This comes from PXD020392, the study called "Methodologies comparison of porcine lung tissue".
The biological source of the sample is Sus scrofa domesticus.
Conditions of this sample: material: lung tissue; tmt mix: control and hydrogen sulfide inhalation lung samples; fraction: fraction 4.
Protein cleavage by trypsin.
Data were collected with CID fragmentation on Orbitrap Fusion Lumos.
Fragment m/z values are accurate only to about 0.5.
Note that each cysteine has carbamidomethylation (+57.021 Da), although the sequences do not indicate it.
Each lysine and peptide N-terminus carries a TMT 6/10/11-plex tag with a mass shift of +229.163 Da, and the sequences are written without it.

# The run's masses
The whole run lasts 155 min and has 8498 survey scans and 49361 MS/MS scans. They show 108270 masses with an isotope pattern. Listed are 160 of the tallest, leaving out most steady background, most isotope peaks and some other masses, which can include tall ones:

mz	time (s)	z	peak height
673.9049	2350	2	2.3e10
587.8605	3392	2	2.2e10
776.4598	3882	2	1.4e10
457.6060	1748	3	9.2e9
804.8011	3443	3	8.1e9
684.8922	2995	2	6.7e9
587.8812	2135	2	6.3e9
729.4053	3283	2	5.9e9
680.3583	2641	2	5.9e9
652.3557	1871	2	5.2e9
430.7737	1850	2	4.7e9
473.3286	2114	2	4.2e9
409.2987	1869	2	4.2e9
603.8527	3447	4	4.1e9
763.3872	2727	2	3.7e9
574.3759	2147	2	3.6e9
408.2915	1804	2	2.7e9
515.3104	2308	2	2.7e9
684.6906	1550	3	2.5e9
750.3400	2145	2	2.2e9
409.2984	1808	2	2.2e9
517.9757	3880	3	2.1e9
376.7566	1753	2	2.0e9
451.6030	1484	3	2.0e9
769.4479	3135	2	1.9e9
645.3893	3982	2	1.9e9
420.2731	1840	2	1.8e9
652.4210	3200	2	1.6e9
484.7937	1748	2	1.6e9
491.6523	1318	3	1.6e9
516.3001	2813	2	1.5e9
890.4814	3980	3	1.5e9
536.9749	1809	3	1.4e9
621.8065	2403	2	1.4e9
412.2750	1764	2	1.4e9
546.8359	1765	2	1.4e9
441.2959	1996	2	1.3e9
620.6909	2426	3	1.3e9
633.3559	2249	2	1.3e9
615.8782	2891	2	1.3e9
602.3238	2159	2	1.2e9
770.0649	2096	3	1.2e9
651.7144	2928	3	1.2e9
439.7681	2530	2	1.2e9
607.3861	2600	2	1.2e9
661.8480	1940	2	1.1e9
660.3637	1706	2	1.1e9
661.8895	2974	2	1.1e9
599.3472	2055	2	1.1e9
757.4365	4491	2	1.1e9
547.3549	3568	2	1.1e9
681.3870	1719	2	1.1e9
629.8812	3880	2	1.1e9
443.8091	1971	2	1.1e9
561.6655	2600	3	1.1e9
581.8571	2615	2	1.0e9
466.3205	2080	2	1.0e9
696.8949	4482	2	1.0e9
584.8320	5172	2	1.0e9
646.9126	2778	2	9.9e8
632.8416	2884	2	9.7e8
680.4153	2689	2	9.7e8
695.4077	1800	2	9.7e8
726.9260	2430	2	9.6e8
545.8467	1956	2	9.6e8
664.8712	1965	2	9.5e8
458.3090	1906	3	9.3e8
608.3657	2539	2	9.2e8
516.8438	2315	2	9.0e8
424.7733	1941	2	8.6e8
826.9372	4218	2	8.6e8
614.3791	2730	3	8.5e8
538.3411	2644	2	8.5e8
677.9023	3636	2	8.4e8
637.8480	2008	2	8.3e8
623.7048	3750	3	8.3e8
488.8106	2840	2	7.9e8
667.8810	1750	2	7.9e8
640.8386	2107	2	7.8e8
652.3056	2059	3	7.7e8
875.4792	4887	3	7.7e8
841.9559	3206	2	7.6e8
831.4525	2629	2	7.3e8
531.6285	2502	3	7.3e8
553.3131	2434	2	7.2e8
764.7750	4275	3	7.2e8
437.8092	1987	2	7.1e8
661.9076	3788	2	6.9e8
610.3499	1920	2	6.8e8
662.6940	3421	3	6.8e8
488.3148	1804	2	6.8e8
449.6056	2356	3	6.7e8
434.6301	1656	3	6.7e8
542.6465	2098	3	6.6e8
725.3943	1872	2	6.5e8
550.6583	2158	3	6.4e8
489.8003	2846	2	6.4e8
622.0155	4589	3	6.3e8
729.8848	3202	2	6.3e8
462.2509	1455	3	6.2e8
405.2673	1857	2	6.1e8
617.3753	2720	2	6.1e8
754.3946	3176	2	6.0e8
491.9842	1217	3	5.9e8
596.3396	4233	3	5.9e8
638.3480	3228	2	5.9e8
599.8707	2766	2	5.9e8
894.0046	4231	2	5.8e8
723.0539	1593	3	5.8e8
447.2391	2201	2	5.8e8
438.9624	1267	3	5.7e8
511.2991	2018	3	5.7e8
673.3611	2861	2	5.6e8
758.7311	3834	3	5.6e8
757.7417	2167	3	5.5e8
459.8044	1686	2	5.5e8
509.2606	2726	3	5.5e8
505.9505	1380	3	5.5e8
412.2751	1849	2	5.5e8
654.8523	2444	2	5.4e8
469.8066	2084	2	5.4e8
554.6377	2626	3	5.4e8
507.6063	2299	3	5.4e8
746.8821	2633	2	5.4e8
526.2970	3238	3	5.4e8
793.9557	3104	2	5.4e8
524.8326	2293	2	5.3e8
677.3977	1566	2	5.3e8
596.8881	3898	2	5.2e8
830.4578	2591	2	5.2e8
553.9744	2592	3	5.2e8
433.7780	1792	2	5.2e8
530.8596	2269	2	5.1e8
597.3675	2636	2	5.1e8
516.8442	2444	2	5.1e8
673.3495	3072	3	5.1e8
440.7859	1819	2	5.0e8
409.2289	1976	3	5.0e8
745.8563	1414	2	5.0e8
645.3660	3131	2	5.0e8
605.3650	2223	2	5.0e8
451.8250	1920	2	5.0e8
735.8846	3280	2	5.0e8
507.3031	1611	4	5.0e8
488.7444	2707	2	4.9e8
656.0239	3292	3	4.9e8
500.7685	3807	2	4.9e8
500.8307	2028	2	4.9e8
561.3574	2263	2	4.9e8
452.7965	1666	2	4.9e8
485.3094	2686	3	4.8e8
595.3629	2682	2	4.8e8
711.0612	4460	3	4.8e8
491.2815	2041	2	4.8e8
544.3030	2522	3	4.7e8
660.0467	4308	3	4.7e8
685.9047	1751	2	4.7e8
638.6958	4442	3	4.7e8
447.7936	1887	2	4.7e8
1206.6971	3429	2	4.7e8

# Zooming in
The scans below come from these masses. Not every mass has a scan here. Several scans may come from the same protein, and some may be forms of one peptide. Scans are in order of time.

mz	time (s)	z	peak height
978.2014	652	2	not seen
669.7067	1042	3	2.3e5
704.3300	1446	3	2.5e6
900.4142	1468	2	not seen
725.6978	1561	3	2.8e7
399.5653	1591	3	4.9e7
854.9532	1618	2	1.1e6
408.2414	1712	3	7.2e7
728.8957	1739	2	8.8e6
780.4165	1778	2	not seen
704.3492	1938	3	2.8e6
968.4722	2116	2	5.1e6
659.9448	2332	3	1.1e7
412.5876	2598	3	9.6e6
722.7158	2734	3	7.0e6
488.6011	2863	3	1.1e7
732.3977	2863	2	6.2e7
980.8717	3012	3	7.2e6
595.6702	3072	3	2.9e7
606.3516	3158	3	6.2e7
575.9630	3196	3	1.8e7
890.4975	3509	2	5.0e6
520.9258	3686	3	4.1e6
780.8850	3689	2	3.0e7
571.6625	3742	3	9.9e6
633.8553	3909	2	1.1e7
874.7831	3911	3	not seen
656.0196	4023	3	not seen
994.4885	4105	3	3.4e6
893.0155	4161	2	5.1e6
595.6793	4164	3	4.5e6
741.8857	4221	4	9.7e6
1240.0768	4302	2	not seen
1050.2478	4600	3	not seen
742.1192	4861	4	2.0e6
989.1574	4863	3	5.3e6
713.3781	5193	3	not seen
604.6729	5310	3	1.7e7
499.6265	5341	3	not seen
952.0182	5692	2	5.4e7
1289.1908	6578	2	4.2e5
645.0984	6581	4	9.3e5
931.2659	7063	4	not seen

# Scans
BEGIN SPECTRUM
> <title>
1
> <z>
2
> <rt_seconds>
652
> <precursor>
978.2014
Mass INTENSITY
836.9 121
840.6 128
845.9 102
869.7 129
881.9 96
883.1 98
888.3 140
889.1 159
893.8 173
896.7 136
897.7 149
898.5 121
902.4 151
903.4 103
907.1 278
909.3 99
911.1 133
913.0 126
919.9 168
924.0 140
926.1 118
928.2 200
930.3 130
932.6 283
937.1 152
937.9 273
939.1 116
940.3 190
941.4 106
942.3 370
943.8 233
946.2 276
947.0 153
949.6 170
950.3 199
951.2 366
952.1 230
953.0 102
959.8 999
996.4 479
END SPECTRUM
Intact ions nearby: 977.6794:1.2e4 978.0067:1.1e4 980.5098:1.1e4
Ion assignments: -
Peptide candidates: unidentified

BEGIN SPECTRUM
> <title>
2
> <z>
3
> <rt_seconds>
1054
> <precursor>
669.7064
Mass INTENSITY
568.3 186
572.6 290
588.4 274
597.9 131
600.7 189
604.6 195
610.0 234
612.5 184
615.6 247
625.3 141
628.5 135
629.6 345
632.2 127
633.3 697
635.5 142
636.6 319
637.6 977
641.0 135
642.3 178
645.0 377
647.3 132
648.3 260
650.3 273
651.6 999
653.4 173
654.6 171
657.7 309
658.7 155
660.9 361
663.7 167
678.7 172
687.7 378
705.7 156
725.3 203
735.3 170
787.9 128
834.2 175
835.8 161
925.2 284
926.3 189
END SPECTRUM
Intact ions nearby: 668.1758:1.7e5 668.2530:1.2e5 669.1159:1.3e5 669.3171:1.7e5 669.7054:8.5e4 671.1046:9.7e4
Ion assignments: b7^2+ 636.6, b6^2+ 572.6, y4 648.3, y5 735.3, b10^2+ 787.9
Peptide candidates:
#1 KAENQNESSQGK (prob. 90%)
Protein: non-specific serine/threonine protein kinase (TLK1, A0A4X1VDQ6)

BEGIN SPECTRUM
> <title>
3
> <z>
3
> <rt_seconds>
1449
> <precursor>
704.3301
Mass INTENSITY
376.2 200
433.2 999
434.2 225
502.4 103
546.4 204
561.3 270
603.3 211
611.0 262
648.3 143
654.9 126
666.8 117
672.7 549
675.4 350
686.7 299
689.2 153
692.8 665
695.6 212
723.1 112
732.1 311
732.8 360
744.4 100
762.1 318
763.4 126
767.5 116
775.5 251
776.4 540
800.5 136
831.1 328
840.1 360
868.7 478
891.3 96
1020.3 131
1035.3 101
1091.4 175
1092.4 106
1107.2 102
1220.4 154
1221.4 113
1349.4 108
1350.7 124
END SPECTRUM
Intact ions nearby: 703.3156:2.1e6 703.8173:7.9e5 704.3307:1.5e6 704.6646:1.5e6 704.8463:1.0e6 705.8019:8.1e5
Ion assignments: y2 433.2, b16^2+ 868.7, b15^2+ 840.1, b11^2+ 675.4, b13^2+ 732.1, y3 561.3, y10^2+ or b10^2+ 611.0, y2 13C 434.2, y9^2+ or b9^2+ 546.4, y1 376.2, b9 or y9 1091.4, b10 or y10 1220.4, b5 689.2, y4 648.3, b8 or y8 1020.3, b13-H2O^2+ 723.1, b11 1349.4, y6-H2O 744.4, y7 or b7 891.3
Peptide candidates:
#1 ESDGASDEAEEGGSQGK (prob. 99%)
Protein: Protein phosphatase 1B (PPM1B, A0A8D0RK30)

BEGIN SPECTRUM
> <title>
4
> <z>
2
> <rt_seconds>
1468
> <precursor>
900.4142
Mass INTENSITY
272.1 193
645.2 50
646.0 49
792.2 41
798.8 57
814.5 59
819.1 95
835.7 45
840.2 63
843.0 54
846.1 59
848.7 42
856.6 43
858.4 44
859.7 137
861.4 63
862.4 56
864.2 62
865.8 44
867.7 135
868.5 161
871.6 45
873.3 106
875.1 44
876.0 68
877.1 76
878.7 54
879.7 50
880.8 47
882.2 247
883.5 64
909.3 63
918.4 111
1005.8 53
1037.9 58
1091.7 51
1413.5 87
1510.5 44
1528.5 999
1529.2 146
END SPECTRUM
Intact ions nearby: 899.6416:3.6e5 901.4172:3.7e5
Ion assignments: b14 1528.5, y2 272.1, b13 1413.5, b14-H2O 1510.5
Peptide candidates:
#1 EGPSSPEAAGGEDDPR (prob. 60%)
Protein: Phosphoinositide phospholipase C (PLCL1, A0A0B8S030), if the peptide is right

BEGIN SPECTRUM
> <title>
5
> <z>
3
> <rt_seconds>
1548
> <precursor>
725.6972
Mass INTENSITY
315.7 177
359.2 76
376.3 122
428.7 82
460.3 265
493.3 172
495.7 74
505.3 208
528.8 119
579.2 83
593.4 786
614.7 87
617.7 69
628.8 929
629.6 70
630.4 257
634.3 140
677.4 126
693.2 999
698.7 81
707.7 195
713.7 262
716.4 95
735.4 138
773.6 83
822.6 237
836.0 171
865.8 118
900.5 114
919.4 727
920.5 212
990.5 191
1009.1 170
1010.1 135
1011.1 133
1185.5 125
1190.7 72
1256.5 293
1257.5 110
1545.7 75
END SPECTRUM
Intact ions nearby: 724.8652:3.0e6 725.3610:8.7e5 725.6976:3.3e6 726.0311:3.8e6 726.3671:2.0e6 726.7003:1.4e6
Ion assignments: b9^2+ 628.8, b8^2+ 593.4, y6 919.4, b9 1256.5, y6^2+ 460.3, b3 630.4, y5 or y13-NH3^2+ 822.6, y6 13C 920.5, y2 505.3, y7 990.5, b3^2+ 315.7, b6^2+ 493.3, b13^2+ 836.0, y3 634.3, y4 735.4, b10^2+ 677.4, b8 1185.5, y1 376.3, b7^2+ 528.8, b14^2+ 900.5, b9 13C 1257.5, y12^2+ 773.6, b5^2+ 428.7, y12 1545.7, y7^2+ 495.7, y9 1190.7
Peptide candidates:
#1 ERDPEEAEAPSTEEK (prob. 99%)
Protein: m7GpppX diphosphatase (DCPS, Q8MIZ3)

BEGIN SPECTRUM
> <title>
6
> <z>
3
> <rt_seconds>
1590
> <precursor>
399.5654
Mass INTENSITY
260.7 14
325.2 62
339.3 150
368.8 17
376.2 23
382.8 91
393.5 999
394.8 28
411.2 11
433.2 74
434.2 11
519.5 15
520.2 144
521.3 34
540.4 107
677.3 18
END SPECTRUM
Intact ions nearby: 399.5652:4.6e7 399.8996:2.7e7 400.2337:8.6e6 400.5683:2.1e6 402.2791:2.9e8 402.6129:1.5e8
Ion assignments: prec-H2O^3+ 393.5, b4^2+ 339.3, y3 520.2, b5^2+ 382.8, y2 433.2, y1 376.2, b4 677.3, y2 13C 434.2
Peptide candidates:
#1 M(+15.99)SGRSGK (prob. 99%)
Protein: a variant or close relative of MacroH2A.1 histone (MACROH2A1, A0A4X1UYY5)

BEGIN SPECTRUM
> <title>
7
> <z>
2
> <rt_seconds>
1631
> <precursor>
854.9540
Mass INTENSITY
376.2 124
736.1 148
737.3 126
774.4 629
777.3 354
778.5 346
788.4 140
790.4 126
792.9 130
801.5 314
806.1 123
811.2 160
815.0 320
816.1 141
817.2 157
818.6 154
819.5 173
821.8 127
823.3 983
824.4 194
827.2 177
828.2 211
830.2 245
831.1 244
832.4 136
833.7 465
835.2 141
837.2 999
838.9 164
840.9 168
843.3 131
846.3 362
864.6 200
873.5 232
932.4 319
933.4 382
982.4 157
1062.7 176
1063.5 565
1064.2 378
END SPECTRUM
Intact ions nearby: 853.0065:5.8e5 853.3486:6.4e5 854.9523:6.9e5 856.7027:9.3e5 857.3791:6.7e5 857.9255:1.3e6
Ion assignments: prec-H2O^2+ 846.3, b5 777.3, y7 932.4, y1 376.2
Peptide candidates:
#1 TESTEPVGSSEK (prob. 90%)
Protein: UPF3B regulator of nonsense mediated mRNA decay (UPF3B, A0A8D0U224)

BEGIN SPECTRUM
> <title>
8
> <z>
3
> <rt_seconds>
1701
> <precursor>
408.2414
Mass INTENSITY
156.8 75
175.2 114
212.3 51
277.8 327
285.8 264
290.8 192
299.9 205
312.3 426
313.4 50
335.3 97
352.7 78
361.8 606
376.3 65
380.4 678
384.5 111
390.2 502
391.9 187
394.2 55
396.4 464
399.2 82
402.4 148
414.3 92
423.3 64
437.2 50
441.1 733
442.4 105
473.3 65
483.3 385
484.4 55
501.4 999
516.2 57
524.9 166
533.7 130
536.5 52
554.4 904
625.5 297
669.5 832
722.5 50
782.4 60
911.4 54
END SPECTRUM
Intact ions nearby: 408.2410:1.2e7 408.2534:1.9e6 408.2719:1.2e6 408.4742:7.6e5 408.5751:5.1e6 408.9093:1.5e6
Ion assignments: b3 501.4, y4 554.4, b5 669.5, y8^2+ or y3 441.1, y6^2+ 361.8, b2-H2O or y7-H2O^2+ 396.4, y2 312.3, y4^2+ 277.8, y5 625.5, b4^2+ 299.9, b4-H2O^2+ 290.8, b6^2+ 391.9, b8^2+ 524.9, prec-H2O^3+ 402.4, y1 175.2, b5^2+ 335.3, b2 414.3, y2^2+ 156.8, y3-H2O 423.3, y6 722.5
Peptide candidates:
#1 LASPALEHR (prob. 99%)
Protein: Alpha-1-B glycoprotein (A0A8D1N1G2)

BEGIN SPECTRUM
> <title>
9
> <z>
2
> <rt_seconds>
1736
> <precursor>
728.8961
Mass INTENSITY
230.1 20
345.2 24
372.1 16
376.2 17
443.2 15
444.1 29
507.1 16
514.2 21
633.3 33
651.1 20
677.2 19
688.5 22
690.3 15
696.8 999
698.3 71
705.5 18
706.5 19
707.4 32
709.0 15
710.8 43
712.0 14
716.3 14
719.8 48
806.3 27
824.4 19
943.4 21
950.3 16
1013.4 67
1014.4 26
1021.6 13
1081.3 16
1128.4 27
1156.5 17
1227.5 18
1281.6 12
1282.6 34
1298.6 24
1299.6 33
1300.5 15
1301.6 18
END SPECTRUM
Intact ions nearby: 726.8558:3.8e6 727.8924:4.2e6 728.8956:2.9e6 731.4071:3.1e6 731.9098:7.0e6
Ion assignments: prec-H2O^2+ 719.8, y3-H2O 633.3, b6 806.3, y5 943.4, b4 514.2, y3 651.1, b5 677.2, y1 376.2, b2 372.1
Peptide candidates:
#1 AAAAYEQM(+15.99)K (prob. 90%)
Protein: Dehydrogenase/reductase SDR family member 11 (DHRS11, F1S1B9)

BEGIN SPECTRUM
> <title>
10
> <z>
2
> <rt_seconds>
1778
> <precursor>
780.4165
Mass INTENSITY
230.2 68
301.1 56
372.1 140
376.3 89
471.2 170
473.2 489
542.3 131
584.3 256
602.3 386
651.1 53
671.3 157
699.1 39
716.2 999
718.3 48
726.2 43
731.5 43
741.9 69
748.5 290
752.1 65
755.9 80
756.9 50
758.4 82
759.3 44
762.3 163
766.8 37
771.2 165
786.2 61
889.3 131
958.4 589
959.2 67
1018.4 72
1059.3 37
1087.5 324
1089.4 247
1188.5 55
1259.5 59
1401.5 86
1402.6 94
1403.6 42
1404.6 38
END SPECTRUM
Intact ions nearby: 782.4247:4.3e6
Ion assignments: b8 958.4, y2 473.2, y3 602.3, b9 1087.5, y3-H2O 584.3, y8 1089.4, b3 471.2, prec-H2O^2+ 771.2, b5 671.3, b2 372.1, b4 542.3, y6 889.3, y1 376.3, a6 758.4, y7 1018.4, b8 13C 959.2, b6 786.2, y10 1259.5, b1 301.1, y9 1188.5
Peptide candidates:
#1 AAVAEDGDEPK (prob. 99%)
Protein: DNA repair nuclease/redox regulator APEX1 (APEX1, A0A8D0YHX9)

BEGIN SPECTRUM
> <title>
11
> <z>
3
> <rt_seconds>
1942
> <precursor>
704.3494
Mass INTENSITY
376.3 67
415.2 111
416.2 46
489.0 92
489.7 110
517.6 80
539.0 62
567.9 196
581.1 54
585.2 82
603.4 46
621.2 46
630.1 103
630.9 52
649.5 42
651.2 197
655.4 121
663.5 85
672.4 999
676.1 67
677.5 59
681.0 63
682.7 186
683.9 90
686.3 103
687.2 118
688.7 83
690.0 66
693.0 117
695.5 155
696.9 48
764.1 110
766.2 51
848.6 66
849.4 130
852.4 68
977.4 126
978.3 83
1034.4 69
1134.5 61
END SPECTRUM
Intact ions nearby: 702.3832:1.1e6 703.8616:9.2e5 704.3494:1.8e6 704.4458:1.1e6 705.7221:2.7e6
Ion assignments: b10^2+ 567.9, y17^2+ 849.4, y9 977.4, b2 415.2, y9^2+ 489.7, y15^2+ 764.1, y12^2+ 630.1, y9 13C 978.3, b4 585.2, y10^2+ 517.6, y10 1034.4, b7 852.4, y7^2+ 376.3, b12^2+ 681.0, b10 1134.5, y5 581.1, y12-H2O^2+ 621.2
Peptide candidates:
#1 GQP(+15.99)GPP(+15.99)GPQGP(+15.99)P(+15.99)GIGYEGR (prob. 35%)
Protein: Collagen alpha-1(XVIII) chain (COL18A1, A0A286ZIL9), if the peptide is right

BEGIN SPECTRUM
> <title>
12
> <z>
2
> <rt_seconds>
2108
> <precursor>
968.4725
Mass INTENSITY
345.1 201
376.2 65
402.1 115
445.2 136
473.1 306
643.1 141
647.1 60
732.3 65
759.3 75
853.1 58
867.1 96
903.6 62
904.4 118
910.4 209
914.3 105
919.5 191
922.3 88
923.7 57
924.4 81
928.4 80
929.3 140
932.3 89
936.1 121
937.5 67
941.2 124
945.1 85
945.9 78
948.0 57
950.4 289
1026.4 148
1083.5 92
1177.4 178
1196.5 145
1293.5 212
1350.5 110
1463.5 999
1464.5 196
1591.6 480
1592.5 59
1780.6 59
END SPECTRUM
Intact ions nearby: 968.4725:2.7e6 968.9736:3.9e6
Ion assignments: y15 1463.5, y17 1591.6, b3 473.1, y13 1293.5, b8 910.4, y3 or b1 345.1, y15 13C 1464.5, b11 1177.4, y10 1026.4, y12 1196.5, b5 643.1, y9 929.3, a3 445.2, b2 402.1, y14 1350.5, y11 1083.5, y7 759.3, y15^2+ 732.3, y13^2+ 647.1, y17 13C 1592.5
Peptide candidates:
#1 DGAP(+15.99)GPP(+15.99)GPP(+15.99)GPP(+15.99)GFP(+15.99)GR (prob. 65%)
Protein: Collagen alpha-1(XVIII) chain (COL18A1, A0A286ZIL9), if the peptide is right

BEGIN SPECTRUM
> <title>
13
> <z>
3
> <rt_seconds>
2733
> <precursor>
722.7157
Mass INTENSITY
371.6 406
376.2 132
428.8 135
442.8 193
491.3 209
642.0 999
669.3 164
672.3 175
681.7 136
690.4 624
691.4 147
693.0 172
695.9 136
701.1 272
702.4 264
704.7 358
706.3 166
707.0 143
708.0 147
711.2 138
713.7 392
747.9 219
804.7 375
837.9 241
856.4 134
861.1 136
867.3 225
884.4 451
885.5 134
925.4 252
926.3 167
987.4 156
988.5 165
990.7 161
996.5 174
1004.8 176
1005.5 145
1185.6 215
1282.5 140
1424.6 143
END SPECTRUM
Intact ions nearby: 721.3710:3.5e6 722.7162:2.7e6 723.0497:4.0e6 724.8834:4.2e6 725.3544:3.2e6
Ion assignments: y12^2+ 642.0, b7 884.4, b5^2+ 371.6, b14^2+ 804.7, y18^2+ or b16^2+ 925.4, b13^2+ 747.9, y11 1185.6, b8^2+ 491.3, b7^2+ 442.8, y6 672.3, b18^2+ 996.5, y9 987.4, y14 1424.6, y12 1282.5, b15^2+ 861.1, b7 13C 885.5, a7 856.4
Peptide candidates:
#1 SRPGDAAPPTGEELIEAAR (prob. 99%)
Protein: Diacylglycerol kinase (DGKZ, A0A4X1SED5)

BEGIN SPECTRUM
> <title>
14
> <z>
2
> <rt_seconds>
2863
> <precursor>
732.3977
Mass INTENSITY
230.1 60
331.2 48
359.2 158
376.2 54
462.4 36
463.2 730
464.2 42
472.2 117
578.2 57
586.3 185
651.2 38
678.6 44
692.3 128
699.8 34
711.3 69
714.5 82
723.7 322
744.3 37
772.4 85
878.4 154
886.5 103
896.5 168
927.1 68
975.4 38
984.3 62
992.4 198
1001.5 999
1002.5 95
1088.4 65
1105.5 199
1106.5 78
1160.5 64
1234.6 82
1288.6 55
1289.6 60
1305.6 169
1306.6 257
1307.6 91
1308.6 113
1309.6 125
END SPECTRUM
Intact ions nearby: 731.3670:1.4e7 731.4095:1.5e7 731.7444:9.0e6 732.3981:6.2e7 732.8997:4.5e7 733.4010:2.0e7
Ion assignments: b6 1001.5, y2 463.2, prec-H2O^2+ 723.7, y7 1105.5, y6 992.4, b3 586.3, b1 359.2, y5 878.4, y4 692.3, b2 472.2, b5 886.5, b6 13C 1002.5, b4 772.4, y7 13C 1106.5, b6-NH3 984.3, y3 578.2, y1 376.2, a1 331.2, y2 13C 464.2, y6-NH3 975.4, a4 744.3
Peptide candidates:
#1 ELNWNDSK (prob. 99%)
Protein: Glycerol-3-phosphate dehydrogenase (GPD2, A0A286ZKW5)

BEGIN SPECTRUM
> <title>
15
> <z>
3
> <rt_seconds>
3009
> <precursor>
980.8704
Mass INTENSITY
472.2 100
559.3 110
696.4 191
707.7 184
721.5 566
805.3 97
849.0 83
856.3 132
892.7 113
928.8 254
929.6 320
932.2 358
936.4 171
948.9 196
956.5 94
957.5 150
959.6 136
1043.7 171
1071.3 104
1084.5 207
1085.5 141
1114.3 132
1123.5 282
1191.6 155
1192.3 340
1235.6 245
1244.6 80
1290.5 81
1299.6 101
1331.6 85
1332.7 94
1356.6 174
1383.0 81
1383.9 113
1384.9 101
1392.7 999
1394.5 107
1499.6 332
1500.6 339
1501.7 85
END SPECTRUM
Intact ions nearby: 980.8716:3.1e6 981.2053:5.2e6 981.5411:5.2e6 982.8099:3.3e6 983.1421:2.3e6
Ion assignments: b9^2+ 721.5, y15 13C 1500.6, y15 1499.6, b18^2+ 1123.5, y16^2+ 928.8, y22^2+ 1235.6, b8 1084.5, y6 696.4, b14^2+ 936.4, y21^2+ 1191.6, y9 957.5, b8 13C 1085.5, b6 856.3, b18-H2O^2+ 1114.3, b13^2+ 892.7, b23^2+ 1383.9, b3 559.3, y23^2+ 1299.6, b2 472.2, y13 1331.6, b12^2+ 849.0, y12 1244.6
Peptide candidates:
#1 NQSPAEVEKPASSSLSSSPPLLTR (prob. 99%)
Protein: Nuclear pore complex protein Nup88 isoform 2 (A0A481CDN8)

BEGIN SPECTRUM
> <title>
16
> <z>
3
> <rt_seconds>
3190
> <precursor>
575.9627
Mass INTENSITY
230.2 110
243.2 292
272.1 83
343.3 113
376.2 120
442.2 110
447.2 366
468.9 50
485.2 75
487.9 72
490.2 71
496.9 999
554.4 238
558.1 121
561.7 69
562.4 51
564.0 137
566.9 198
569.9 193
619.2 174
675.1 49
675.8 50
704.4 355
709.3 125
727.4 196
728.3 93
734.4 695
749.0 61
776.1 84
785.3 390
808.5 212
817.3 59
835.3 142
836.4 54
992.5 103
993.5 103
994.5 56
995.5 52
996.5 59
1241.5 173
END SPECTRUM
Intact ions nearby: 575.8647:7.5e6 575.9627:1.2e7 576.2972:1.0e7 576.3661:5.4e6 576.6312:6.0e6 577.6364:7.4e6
Ion assignments: y9^2+ 496.9, b4 734.4, y10^2+ 554.4, prec-H2O^3+ 569.9, b3 619.2, b9 1241.5, b5 835.3, b8^2+ 564.0, y6^3+ 230.2, y9 992.5, b12^2+ 776.1, y2 272.1, y4 485.2, y9-H2O^2+ 487.9, b2 490.2, b5-H2O 817.3, b5 13C 836.4, y12^2+ 675.8
Peptide candidates:
#1 FLEDTFGSDGRPR (prob. 99%)
Protein: Alpha-mannosidase (MAN2B1, A0A8D1TJ83)

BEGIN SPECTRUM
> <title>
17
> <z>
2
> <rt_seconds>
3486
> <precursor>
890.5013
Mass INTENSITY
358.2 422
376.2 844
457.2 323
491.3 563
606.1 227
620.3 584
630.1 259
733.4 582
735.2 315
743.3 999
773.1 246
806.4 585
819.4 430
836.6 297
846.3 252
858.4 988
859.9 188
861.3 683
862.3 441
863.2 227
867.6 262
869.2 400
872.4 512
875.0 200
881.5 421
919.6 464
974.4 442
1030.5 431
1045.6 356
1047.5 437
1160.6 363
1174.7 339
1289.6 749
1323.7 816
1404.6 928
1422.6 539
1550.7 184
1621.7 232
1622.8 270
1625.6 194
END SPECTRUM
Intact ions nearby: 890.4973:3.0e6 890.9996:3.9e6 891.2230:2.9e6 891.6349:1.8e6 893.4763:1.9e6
Ion assignments: b10 1404.6, y1 376.2, y9 1323.7, b9 1289.6, b5 861.3, y5 806.4, b3 620.3, b4 733.4, y2 491.3, y10 1422.6, y6 919.6, b6 974.4, b5 13C 862.3, y7 1047.5, b1 358.2, prec-H2O^2+ 881.5, y8 1160.6, b7 1045.6, b8 1174.7, b2 457.2, y4 735.2, y3 606.1
Peptide candidates:
#1 QVYIQLAEDDK (prob. 99%)
Protein: Transcription factor A, mitochondrial (TFAM, Q5D144)

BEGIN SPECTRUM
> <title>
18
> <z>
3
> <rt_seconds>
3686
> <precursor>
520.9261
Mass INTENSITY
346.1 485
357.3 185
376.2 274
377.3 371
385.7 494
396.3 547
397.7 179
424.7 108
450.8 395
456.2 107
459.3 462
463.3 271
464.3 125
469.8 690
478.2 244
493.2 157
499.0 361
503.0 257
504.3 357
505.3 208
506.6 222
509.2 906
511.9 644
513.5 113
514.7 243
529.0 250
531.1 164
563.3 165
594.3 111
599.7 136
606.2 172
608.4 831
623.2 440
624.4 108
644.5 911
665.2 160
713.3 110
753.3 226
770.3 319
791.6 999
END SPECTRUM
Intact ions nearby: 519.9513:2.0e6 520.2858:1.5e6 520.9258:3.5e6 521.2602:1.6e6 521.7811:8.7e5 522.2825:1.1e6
Ion assignments: y4 509.2, b8^2+ 608.4, b6^2+ 469.8, b5^2+ 396.3, y6^2+ 385.7, y3 346.1, y7^2+ 459.3, y5 623.2, y6 770.3, y6-NH3 753.3, y5-NH3 606.2, y5 13C 624.4
Peptide candidates:
#1 GEDIFFNYGNR (prob. 99%)
Protein: Macrophage mannose receptor 1 (MRC1, A0A8D0UMF5)

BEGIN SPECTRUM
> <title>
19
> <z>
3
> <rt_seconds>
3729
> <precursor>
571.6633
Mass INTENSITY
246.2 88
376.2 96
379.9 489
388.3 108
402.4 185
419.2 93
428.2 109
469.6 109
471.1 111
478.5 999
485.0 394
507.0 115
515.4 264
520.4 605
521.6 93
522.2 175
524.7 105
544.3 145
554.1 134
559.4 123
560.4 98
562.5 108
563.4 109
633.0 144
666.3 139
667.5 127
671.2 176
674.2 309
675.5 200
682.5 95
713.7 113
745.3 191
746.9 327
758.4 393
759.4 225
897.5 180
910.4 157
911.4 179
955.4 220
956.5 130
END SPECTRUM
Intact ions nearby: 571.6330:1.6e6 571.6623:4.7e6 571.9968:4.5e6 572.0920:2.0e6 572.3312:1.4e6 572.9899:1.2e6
Ion assignments: y9^2+ 478.5, b8^2+ 520.4, b5^2+ 379.9, b7^2+ 485.0, b5 758.4, y6 674.2, b5 13C 759.4, y9 955.4, y7 745.3, b4 671.2, y10^2+ 522.2, a3 544.3, y9 13C 956.5, y5 559.4
Peptide candidates:
#1 TLQVSPLAN(+0.98)GDLVR (prob. 60%)
Protein: Tyrosine-protein phosphatase non-receptor type (PTPN6, A0A4X1UZI4), if the peptide is right

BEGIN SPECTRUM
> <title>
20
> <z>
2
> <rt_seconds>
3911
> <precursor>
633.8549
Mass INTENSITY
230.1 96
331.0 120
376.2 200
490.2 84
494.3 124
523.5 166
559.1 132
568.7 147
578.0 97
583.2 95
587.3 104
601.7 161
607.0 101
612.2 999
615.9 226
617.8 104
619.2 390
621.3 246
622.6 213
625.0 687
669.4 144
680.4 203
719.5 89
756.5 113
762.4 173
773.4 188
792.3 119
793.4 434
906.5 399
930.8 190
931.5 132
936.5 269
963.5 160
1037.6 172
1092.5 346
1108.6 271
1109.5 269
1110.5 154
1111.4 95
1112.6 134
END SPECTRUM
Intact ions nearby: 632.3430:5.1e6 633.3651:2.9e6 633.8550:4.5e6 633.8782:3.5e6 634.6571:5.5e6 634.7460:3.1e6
Ion assignments: prec-H2O^2+ 625.0, b4 793.4, b5 906.5, b7 1092.5, y7 936.5, b3 680.4, y6 773.4, b6 963.5, b2 494.3, y5 587.3
Peptide candidates:
#1 TYWLLGER (prob. 99%)
Protein: Guanylate cyclase (A0A480TN71)

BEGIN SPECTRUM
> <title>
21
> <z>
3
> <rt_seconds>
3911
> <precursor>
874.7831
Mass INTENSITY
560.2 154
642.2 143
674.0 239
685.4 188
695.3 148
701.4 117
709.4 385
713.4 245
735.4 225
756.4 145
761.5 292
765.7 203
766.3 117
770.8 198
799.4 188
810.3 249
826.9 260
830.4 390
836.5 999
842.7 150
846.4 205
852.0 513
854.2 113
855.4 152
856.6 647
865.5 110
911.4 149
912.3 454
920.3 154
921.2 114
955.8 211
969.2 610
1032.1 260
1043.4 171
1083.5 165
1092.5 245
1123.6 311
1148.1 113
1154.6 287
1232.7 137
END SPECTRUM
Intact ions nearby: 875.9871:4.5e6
Ion assignments: b20^3+ 836.5, y17^2+ 969.2, b14^2+ 852.0, b11^2+ 709.4, b18^2+ 1032.1, y9 1092.5, b10^2+ 674.0, b4 685.4, y3 560.2, b9 1232.7, b12^2+ 766.3
Peptide candidates:
#1 DRPSFSEIANALGDSSADSKP (prob. 90%)
Protein: Inactive tyrosine-protein kinase 7 (PTK7, F1RRN0)

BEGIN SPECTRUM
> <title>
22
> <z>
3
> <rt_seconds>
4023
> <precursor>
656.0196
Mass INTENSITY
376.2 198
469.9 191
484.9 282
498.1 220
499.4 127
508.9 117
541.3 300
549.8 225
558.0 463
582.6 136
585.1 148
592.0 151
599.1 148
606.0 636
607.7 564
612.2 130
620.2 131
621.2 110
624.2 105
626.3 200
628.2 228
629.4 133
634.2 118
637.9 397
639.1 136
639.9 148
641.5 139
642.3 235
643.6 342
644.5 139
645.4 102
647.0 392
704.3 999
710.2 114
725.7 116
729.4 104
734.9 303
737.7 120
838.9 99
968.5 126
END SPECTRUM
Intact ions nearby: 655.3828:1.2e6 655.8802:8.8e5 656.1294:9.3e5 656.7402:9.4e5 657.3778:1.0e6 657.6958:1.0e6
Ion assignments: b12^2+ 734.9, b8^2+ 541.3, y6 642.3, y4 498.1, b4 626.3, y5 585.1, b7 968.5, y6-H2O 624.2, b14-H2O^2+ 838.9
Peptide candidates:
#1 VPSIENVLQDGSPEPR (prob. 90%)
Protein: E3 ubiquitin-protein ligase (MGRN1, A0A8D1C090)

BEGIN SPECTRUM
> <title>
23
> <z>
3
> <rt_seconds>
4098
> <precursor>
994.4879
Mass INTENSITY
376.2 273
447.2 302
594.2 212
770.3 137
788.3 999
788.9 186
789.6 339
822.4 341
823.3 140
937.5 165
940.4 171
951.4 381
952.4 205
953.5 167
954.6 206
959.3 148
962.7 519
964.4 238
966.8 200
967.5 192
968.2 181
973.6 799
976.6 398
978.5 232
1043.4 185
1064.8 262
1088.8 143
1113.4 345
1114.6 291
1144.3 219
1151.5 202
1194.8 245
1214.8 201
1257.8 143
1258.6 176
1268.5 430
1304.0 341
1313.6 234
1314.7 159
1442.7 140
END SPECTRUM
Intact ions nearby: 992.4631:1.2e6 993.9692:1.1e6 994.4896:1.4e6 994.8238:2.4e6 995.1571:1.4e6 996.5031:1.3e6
Ion assignments: b5 788.3, b21^2+ 1268.5, y6 951.4, b8 1113.4, y5 822.4, b22^2+ 1304.0, y2 447.2, b8 13C 1114.6, y1 376.2, b20^2+ 1194.8, b10 1313.6, y3 594.2, y6 13C 952.4, y8 1151.5, b10 13C 1314.7, b16^2+ 959.3, y5 13C 823.3, b11 1442.7
Peptide candidates:
#1 QEDSVPEVTVEDSGESLEDLM(+15.99)AK (prob. 99%)
Protein: Ubiquitin-like modifier-activating enzyme 5 (UBA5, A0A8D1U378)

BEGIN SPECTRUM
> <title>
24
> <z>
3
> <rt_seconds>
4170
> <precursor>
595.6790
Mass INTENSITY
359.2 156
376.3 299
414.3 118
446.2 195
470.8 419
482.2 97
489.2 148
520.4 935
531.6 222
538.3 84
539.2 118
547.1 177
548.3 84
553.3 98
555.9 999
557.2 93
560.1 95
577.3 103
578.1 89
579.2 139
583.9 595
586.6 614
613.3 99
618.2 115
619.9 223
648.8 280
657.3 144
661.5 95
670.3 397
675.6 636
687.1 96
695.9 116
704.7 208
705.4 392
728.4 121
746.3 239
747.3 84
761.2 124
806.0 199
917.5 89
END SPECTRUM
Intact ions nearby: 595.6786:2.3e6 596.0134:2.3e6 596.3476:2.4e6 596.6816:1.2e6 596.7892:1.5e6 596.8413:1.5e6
Ion assignments: b8^2+ 555.9, b7^2+ 520.4, b11^2+ 670.3, y8 746.3, b10^2+ 619.9, b14^2+ 806.0, y4 446.2, y5 547.1, y3 359.2, y6 618.2, b11-H2O^2+ 661.5, y8 13C 747.3, y5 13C 548.3
Peptide candidates:
#1 IQPQMLVAGATSIAR (prob. 99%)
Protein: Vinculin (VCL, P26234)

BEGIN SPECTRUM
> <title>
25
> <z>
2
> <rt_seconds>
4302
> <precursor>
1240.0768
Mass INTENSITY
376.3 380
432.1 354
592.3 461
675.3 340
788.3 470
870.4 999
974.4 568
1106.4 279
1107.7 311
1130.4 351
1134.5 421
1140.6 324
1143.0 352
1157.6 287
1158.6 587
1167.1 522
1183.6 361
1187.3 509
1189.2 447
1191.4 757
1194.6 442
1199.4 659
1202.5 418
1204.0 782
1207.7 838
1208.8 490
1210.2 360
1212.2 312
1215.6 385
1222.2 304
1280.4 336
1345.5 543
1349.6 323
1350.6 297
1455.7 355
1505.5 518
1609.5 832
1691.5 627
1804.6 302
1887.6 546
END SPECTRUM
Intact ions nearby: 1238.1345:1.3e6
Ion assignments: y5 870.4, b12 1609.5, b8 1191.4, y12 1691.5, b6 974.4, b14 1887.6, y10 1345.5, y11 1505.5, y8 1187.3, b5 788.3, y3 592.3, b7 1134.5, y1 376.3, b2 432.1, b4 675.3, y13 1804.6, a7 1106.4
Peptide candidates:
#1 SDGWLWCGTTTDYDTDK (prob. 99%)
Protein: Macrophage mannose receptor 1 (MRC1, A0A8D0UMF5)

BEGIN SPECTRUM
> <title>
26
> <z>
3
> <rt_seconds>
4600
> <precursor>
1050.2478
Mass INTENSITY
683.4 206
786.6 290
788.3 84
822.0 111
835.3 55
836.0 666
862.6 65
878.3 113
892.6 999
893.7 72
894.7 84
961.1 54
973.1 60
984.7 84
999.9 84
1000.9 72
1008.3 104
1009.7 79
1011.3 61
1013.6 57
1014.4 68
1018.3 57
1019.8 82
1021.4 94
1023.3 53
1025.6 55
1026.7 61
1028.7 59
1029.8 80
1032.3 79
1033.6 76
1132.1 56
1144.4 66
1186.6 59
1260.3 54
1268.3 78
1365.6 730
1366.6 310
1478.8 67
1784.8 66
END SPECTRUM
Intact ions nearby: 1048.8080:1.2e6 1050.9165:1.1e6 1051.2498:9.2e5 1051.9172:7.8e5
Ion assignments: b11^2+ 892.6, y12 1365.6, b10^2+ 836.0, y12 13C 1366.6, b9^2+ 786.6, y12^2+ 683.4, y6-NH3 788.3, y13 1478.8, b16^2+ 1144.4, y7 862.6
Peptide candidates:
#1 QQEQKPLFNVIPPIPVGSENWNR (prob. 90%)
Protein: Glucocorticoid receptor (NR3C1, Q9N1U3)

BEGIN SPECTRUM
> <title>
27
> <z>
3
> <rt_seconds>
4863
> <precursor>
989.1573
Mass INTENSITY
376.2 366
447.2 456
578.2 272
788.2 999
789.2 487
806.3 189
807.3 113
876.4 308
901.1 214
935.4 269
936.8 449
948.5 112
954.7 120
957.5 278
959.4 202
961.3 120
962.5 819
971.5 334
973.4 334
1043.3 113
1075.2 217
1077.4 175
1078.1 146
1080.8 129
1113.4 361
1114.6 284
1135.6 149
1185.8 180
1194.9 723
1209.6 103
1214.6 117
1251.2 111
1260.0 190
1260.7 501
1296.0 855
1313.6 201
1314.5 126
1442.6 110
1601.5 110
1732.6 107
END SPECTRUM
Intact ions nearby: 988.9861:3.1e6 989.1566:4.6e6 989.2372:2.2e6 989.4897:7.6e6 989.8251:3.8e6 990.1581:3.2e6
Against scan 23, the neutral mass is about 15.99 Da lighter. Recurring here: that scan's b5, b8, b10, b11, b16^2+, b20^2+, y1 and y2. Shifted by that mass, divided by the ion's charge: that scan's b22^2+ to 1296.0, y3 to 578.2, y5 to 806.3, y6 to 935.4, y8 to 1135.6.
Ion assignments: b5 788.2, b22^2+ 1296.0, b20^2+ 1194.9, b5 13C 789.2, y2 447.2, y1 376.2, b8 1113.4, y14^2+ 876.4, b8 13C 1114.6, y3 578.2, y6 935.4, b16^2+ 959.4, b10 1313.6, b21^2+ 1260.0, y5 806.3, y8 1135.6, b10 13C 1314.5, b9 1214.6, y5 13C 807.3, b21-H2O^2+ 1251.2, b11 1442.6
Peptide candidates:
#1 QEDSVPEVTVEDSGESLEDLMAK (prob. 99%)
Protein: Ubiquitin-like modifier-activating enzyme 5 (UBA5, A0A8D1U378)

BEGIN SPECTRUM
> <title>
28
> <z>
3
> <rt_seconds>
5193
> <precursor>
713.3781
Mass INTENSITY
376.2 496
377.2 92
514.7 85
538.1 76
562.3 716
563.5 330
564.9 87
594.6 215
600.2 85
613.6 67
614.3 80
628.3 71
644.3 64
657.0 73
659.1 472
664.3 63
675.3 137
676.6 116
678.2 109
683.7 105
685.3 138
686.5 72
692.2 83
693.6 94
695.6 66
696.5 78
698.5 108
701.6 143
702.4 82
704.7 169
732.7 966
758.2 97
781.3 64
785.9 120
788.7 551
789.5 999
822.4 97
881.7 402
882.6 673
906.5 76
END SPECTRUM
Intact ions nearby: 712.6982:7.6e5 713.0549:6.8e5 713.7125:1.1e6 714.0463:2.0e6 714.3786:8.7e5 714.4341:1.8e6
Ion assignments: b10^2+ 732.7, y2 562.3, b11^2+ 788.7, y1 376.2, b9^2+ 659.1, b12^2+ 881.7, y2 13C 563.5, b4 685.3, y3 675.3, y4 822.4, y1 13C 377.2, y7^2+ 614.3
Peptide candidates:
#1 EPDNPEYLEFLWK (prob. 99%)
Protein: Guanylate cyclase (A0A480TN71)

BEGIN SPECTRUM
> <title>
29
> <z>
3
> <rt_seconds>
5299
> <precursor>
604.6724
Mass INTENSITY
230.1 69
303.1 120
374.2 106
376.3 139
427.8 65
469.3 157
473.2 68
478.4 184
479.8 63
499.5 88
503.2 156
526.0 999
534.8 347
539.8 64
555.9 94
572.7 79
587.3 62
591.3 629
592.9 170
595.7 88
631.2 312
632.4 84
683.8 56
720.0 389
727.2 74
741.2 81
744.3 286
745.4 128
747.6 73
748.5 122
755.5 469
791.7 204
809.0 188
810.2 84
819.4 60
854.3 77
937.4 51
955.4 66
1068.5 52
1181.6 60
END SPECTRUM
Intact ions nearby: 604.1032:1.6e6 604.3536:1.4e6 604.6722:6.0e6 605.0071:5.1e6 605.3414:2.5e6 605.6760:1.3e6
Ion assignments: b8-H2O^2+ 526.0, b9^2+ 591.3, b12^2+ 755.5, b11^2+ 720.0, b8^2+ 534.8, y5 631.2, y6 744.3, b7^2+ 478.4, y10^2+ 592.9, b7-H2O^2+ 469.3, y4 503.2, y6 13C 745.4, y2 303.1, y3 374.2, y11-H2O^2+ 632.4, b5 741.2, b6 854.3, y6-NH3 727.2, b7 955.4, y8^2+ 479.8, b9 1181.6, b13^2+ 819.4, b8 1068.5, b7-H2O 937.4
Peptide candidates:
#1 ADDPLLTLLQEAQR (prob. 99%)
Protein: m7GpppX diphosphatase (DCPS, Q8MIZ3)

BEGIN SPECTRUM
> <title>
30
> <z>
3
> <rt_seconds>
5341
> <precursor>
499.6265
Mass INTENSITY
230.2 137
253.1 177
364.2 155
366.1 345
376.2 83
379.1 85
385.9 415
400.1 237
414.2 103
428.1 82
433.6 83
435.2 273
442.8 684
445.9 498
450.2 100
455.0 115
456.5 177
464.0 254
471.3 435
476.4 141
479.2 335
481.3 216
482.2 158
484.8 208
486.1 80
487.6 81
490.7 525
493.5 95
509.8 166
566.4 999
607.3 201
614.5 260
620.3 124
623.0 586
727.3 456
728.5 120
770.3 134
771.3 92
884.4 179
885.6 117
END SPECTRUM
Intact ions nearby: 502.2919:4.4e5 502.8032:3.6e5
Ion assignments: b8^2+ 566.4, b9^2+ 623.0, b6^2+ 445.9, b5 727.3, y6^2+ 385.9, y3 366.1, y4 479.2, y5 607.3, y2 253.1, b7^2+ 509.8, b5^2+ 364.2, y6 770.3, b5 13C 728.5, prec-H2O^3+ 493.5
Peptide candidates:
#1 AEALLYQILPH (prob. 99%)
Protein: Guanylate cyclase (A0A480TN71)

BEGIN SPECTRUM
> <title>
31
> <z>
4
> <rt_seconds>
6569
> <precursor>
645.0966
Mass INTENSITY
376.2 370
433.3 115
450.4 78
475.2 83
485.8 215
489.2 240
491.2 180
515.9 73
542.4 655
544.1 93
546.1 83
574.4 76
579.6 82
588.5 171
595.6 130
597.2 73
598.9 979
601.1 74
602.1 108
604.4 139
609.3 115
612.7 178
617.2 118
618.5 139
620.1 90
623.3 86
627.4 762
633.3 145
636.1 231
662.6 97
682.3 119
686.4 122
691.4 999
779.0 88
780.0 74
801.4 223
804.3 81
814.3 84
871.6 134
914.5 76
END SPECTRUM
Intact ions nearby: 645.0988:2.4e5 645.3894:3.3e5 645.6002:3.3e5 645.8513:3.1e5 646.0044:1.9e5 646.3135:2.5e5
Ion assignments: y10^2+ 691.4, b9^2+ 598.9, b10^2+ 627.4, b8^2+ 542.4, y1 376.2, y2 491.2, b10-H2O^2+ 618.5, b14^2+ 871.6, y12^2+ 804.3, b6^2+ 450.4, y8^2+ 597.2
Peptide candidates:
#1 SLQDIIAILGMDELSEEDK (prob. 90%)
Protein: ATP synthase subunit beta (ATP5F1B, K7GLT8)

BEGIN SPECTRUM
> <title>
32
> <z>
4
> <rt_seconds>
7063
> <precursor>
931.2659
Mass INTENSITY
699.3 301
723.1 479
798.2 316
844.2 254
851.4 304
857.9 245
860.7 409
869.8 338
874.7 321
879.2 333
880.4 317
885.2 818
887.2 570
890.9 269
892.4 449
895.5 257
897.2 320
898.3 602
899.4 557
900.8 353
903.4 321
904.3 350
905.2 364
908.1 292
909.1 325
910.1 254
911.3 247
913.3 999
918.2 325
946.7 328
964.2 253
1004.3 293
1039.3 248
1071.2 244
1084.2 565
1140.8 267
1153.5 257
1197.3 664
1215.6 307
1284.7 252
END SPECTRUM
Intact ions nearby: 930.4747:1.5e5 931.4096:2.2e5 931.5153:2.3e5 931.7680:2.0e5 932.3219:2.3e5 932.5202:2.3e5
Ion assignments: b20^2+ 1197.3, b18^2+ 1084.2, y6 903.4, y9 1215.6, b19^2+ 1140.8
Peptide candidates:
#1 LNLIHSEISNLAGFEVEAIINPTNADIDLK (prob. 60%)
Protein: MacroH2A.1 histone (MACROH2A1, A0A4X1UYY5), if the peptide is right

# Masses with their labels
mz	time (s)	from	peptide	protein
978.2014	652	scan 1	no label	-
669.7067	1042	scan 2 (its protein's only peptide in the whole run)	KAENQNESSQGK	TLK1 (rests on one peptide)
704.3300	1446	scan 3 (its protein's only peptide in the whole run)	ESDGASDEAEEGGSQGK	PPM1B (rests on one peptide)
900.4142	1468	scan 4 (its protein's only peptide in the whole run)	EGPSSPEAAGGEDDPR (uncertain)	PLCL1, if the peptide is right (rests on one peptide)
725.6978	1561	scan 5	ERDPEEAEAPSTEEK	DCPS
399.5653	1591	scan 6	M(+15.99)SGRSGK	a variant or close relative of MACROH2A1
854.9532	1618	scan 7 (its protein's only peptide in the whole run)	TESTEPVGSSEK	UPF3B (rests on one peptide)
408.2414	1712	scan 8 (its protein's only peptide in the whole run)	LASPALEHR	Alpha-1-B glycoprotein (A0A8D1N1G2) (rests on one peptide)
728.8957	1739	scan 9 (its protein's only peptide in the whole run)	AAAAYEQM(+15.99)K	DHRS11 (rests on one peptide)
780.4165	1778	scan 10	AAVAEDGDEPK	APEX1
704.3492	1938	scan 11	GQP(+15.99)GPP(+15.99)GPQGP(+15.99)P(+15.99)GIGYEGR (only a guess)	COL18A1, if the peptide is right
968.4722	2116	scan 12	DGAP(+15.99)GPP(+15.99)GPP(+15.99)GPP(+15.99)GFP(+15.99)GR (uncertain)	COL18A1, if the peptide is right
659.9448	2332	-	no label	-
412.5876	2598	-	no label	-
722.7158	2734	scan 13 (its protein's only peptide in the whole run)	SRPGDAAPPTGEELIEAAR	DGKZ (rests on one peptide)
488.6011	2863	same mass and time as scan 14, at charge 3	ELNWNDSK	GPD2
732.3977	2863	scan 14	ELNWNDSK	GPD2
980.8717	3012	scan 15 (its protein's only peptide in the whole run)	NQSPAEVEKPASSSLSSSPPLLTR	Nuclear pore complex protein Nup88 isoform 2 (A0A481CDN8) (rests on one peptide)
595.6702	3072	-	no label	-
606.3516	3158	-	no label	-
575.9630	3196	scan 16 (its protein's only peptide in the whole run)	FLEDTFGSDGRPR	MAN2B1 (rests on one peptide)
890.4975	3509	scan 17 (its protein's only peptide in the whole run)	QVYIQLAEDDK	TFAM (rests on one peptide)
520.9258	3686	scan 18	GEDIFFNYGNR	MRC1
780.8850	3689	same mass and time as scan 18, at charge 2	GEDIFFNYGNR	MRC1
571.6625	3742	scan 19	TLQVSPLAN(+0.98)GDLVR (uncertain)	PTPN6, if the peptide is right
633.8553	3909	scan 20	TYWLLGER	Guanylate cyclase (A0A480TN71)
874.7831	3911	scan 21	DRPSFSEIANALGDSSADSKP	PTK7
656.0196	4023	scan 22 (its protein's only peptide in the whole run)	VPSIENVLQDGSPEPR	MGRN1 (rests on one peptide)
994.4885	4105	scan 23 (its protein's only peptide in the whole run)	QEDSVPEVTVEDSGESLEDLM(+15.99)AK	UBA5 (rests on one peptide)
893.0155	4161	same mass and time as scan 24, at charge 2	IQPQMLVAGATSIAR	VCL
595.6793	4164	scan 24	IQPQMLVAGATSIAR	VCL
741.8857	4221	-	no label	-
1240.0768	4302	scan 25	SDGWLWCGTTTDYDTDK	MRC1
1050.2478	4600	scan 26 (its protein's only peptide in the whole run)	QQEQKPLFNVIPPIPVGSENWNR	NR3C1 (rests on one peptide)
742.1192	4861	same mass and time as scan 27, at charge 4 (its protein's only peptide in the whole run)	QEDSVPEVTVEDSGESLEDLMAK	UBA5 (rests on one peptide)
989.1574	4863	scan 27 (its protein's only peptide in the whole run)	QEDSVPEVTVEDSGESLEDLMAK	UBA5 (rests on one peptide)
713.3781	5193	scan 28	EPDNPEYLEFLWK	Guanylate cyclase (A0A480TN71)
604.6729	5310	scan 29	ADDPLLTLLQEAQR	DCPS
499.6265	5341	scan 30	AEALLYQILPH	Guanylate cyclase (A0A480TN71)
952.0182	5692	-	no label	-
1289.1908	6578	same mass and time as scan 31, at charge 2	SLQDIIAILGMDELSEEDK	ATP5F1B
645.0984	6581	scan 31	SLQDIIAILGMDELSEEDK	ATP5F1B
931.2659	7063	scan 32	LNLIHSEISNLAGFEVEAIINPTNADIDLK (uncertain)	MACROH2A1, if the peptide is right

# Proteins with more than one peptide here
- Scans 5 and 29: 2 peptides of m7GpppX diphosphatase (DCPS, Q8MIZ3). These scans cover residues 14-28 and 323-336 of its 337 residues.
- Scans 18 and 25: 2 peptides of Macrophage mannose receptor 1 (MRC1, A0A8D0UMF5). These scans cover residues 112-122 and 188-204 of its 1474 residues.
- Scans 20, 28 and 30: 3 peptides of Guanylate cyclase (A0A480TN71). These scans cover residues 312-324, 841-851 and 1044-1051 of its 1058 residues.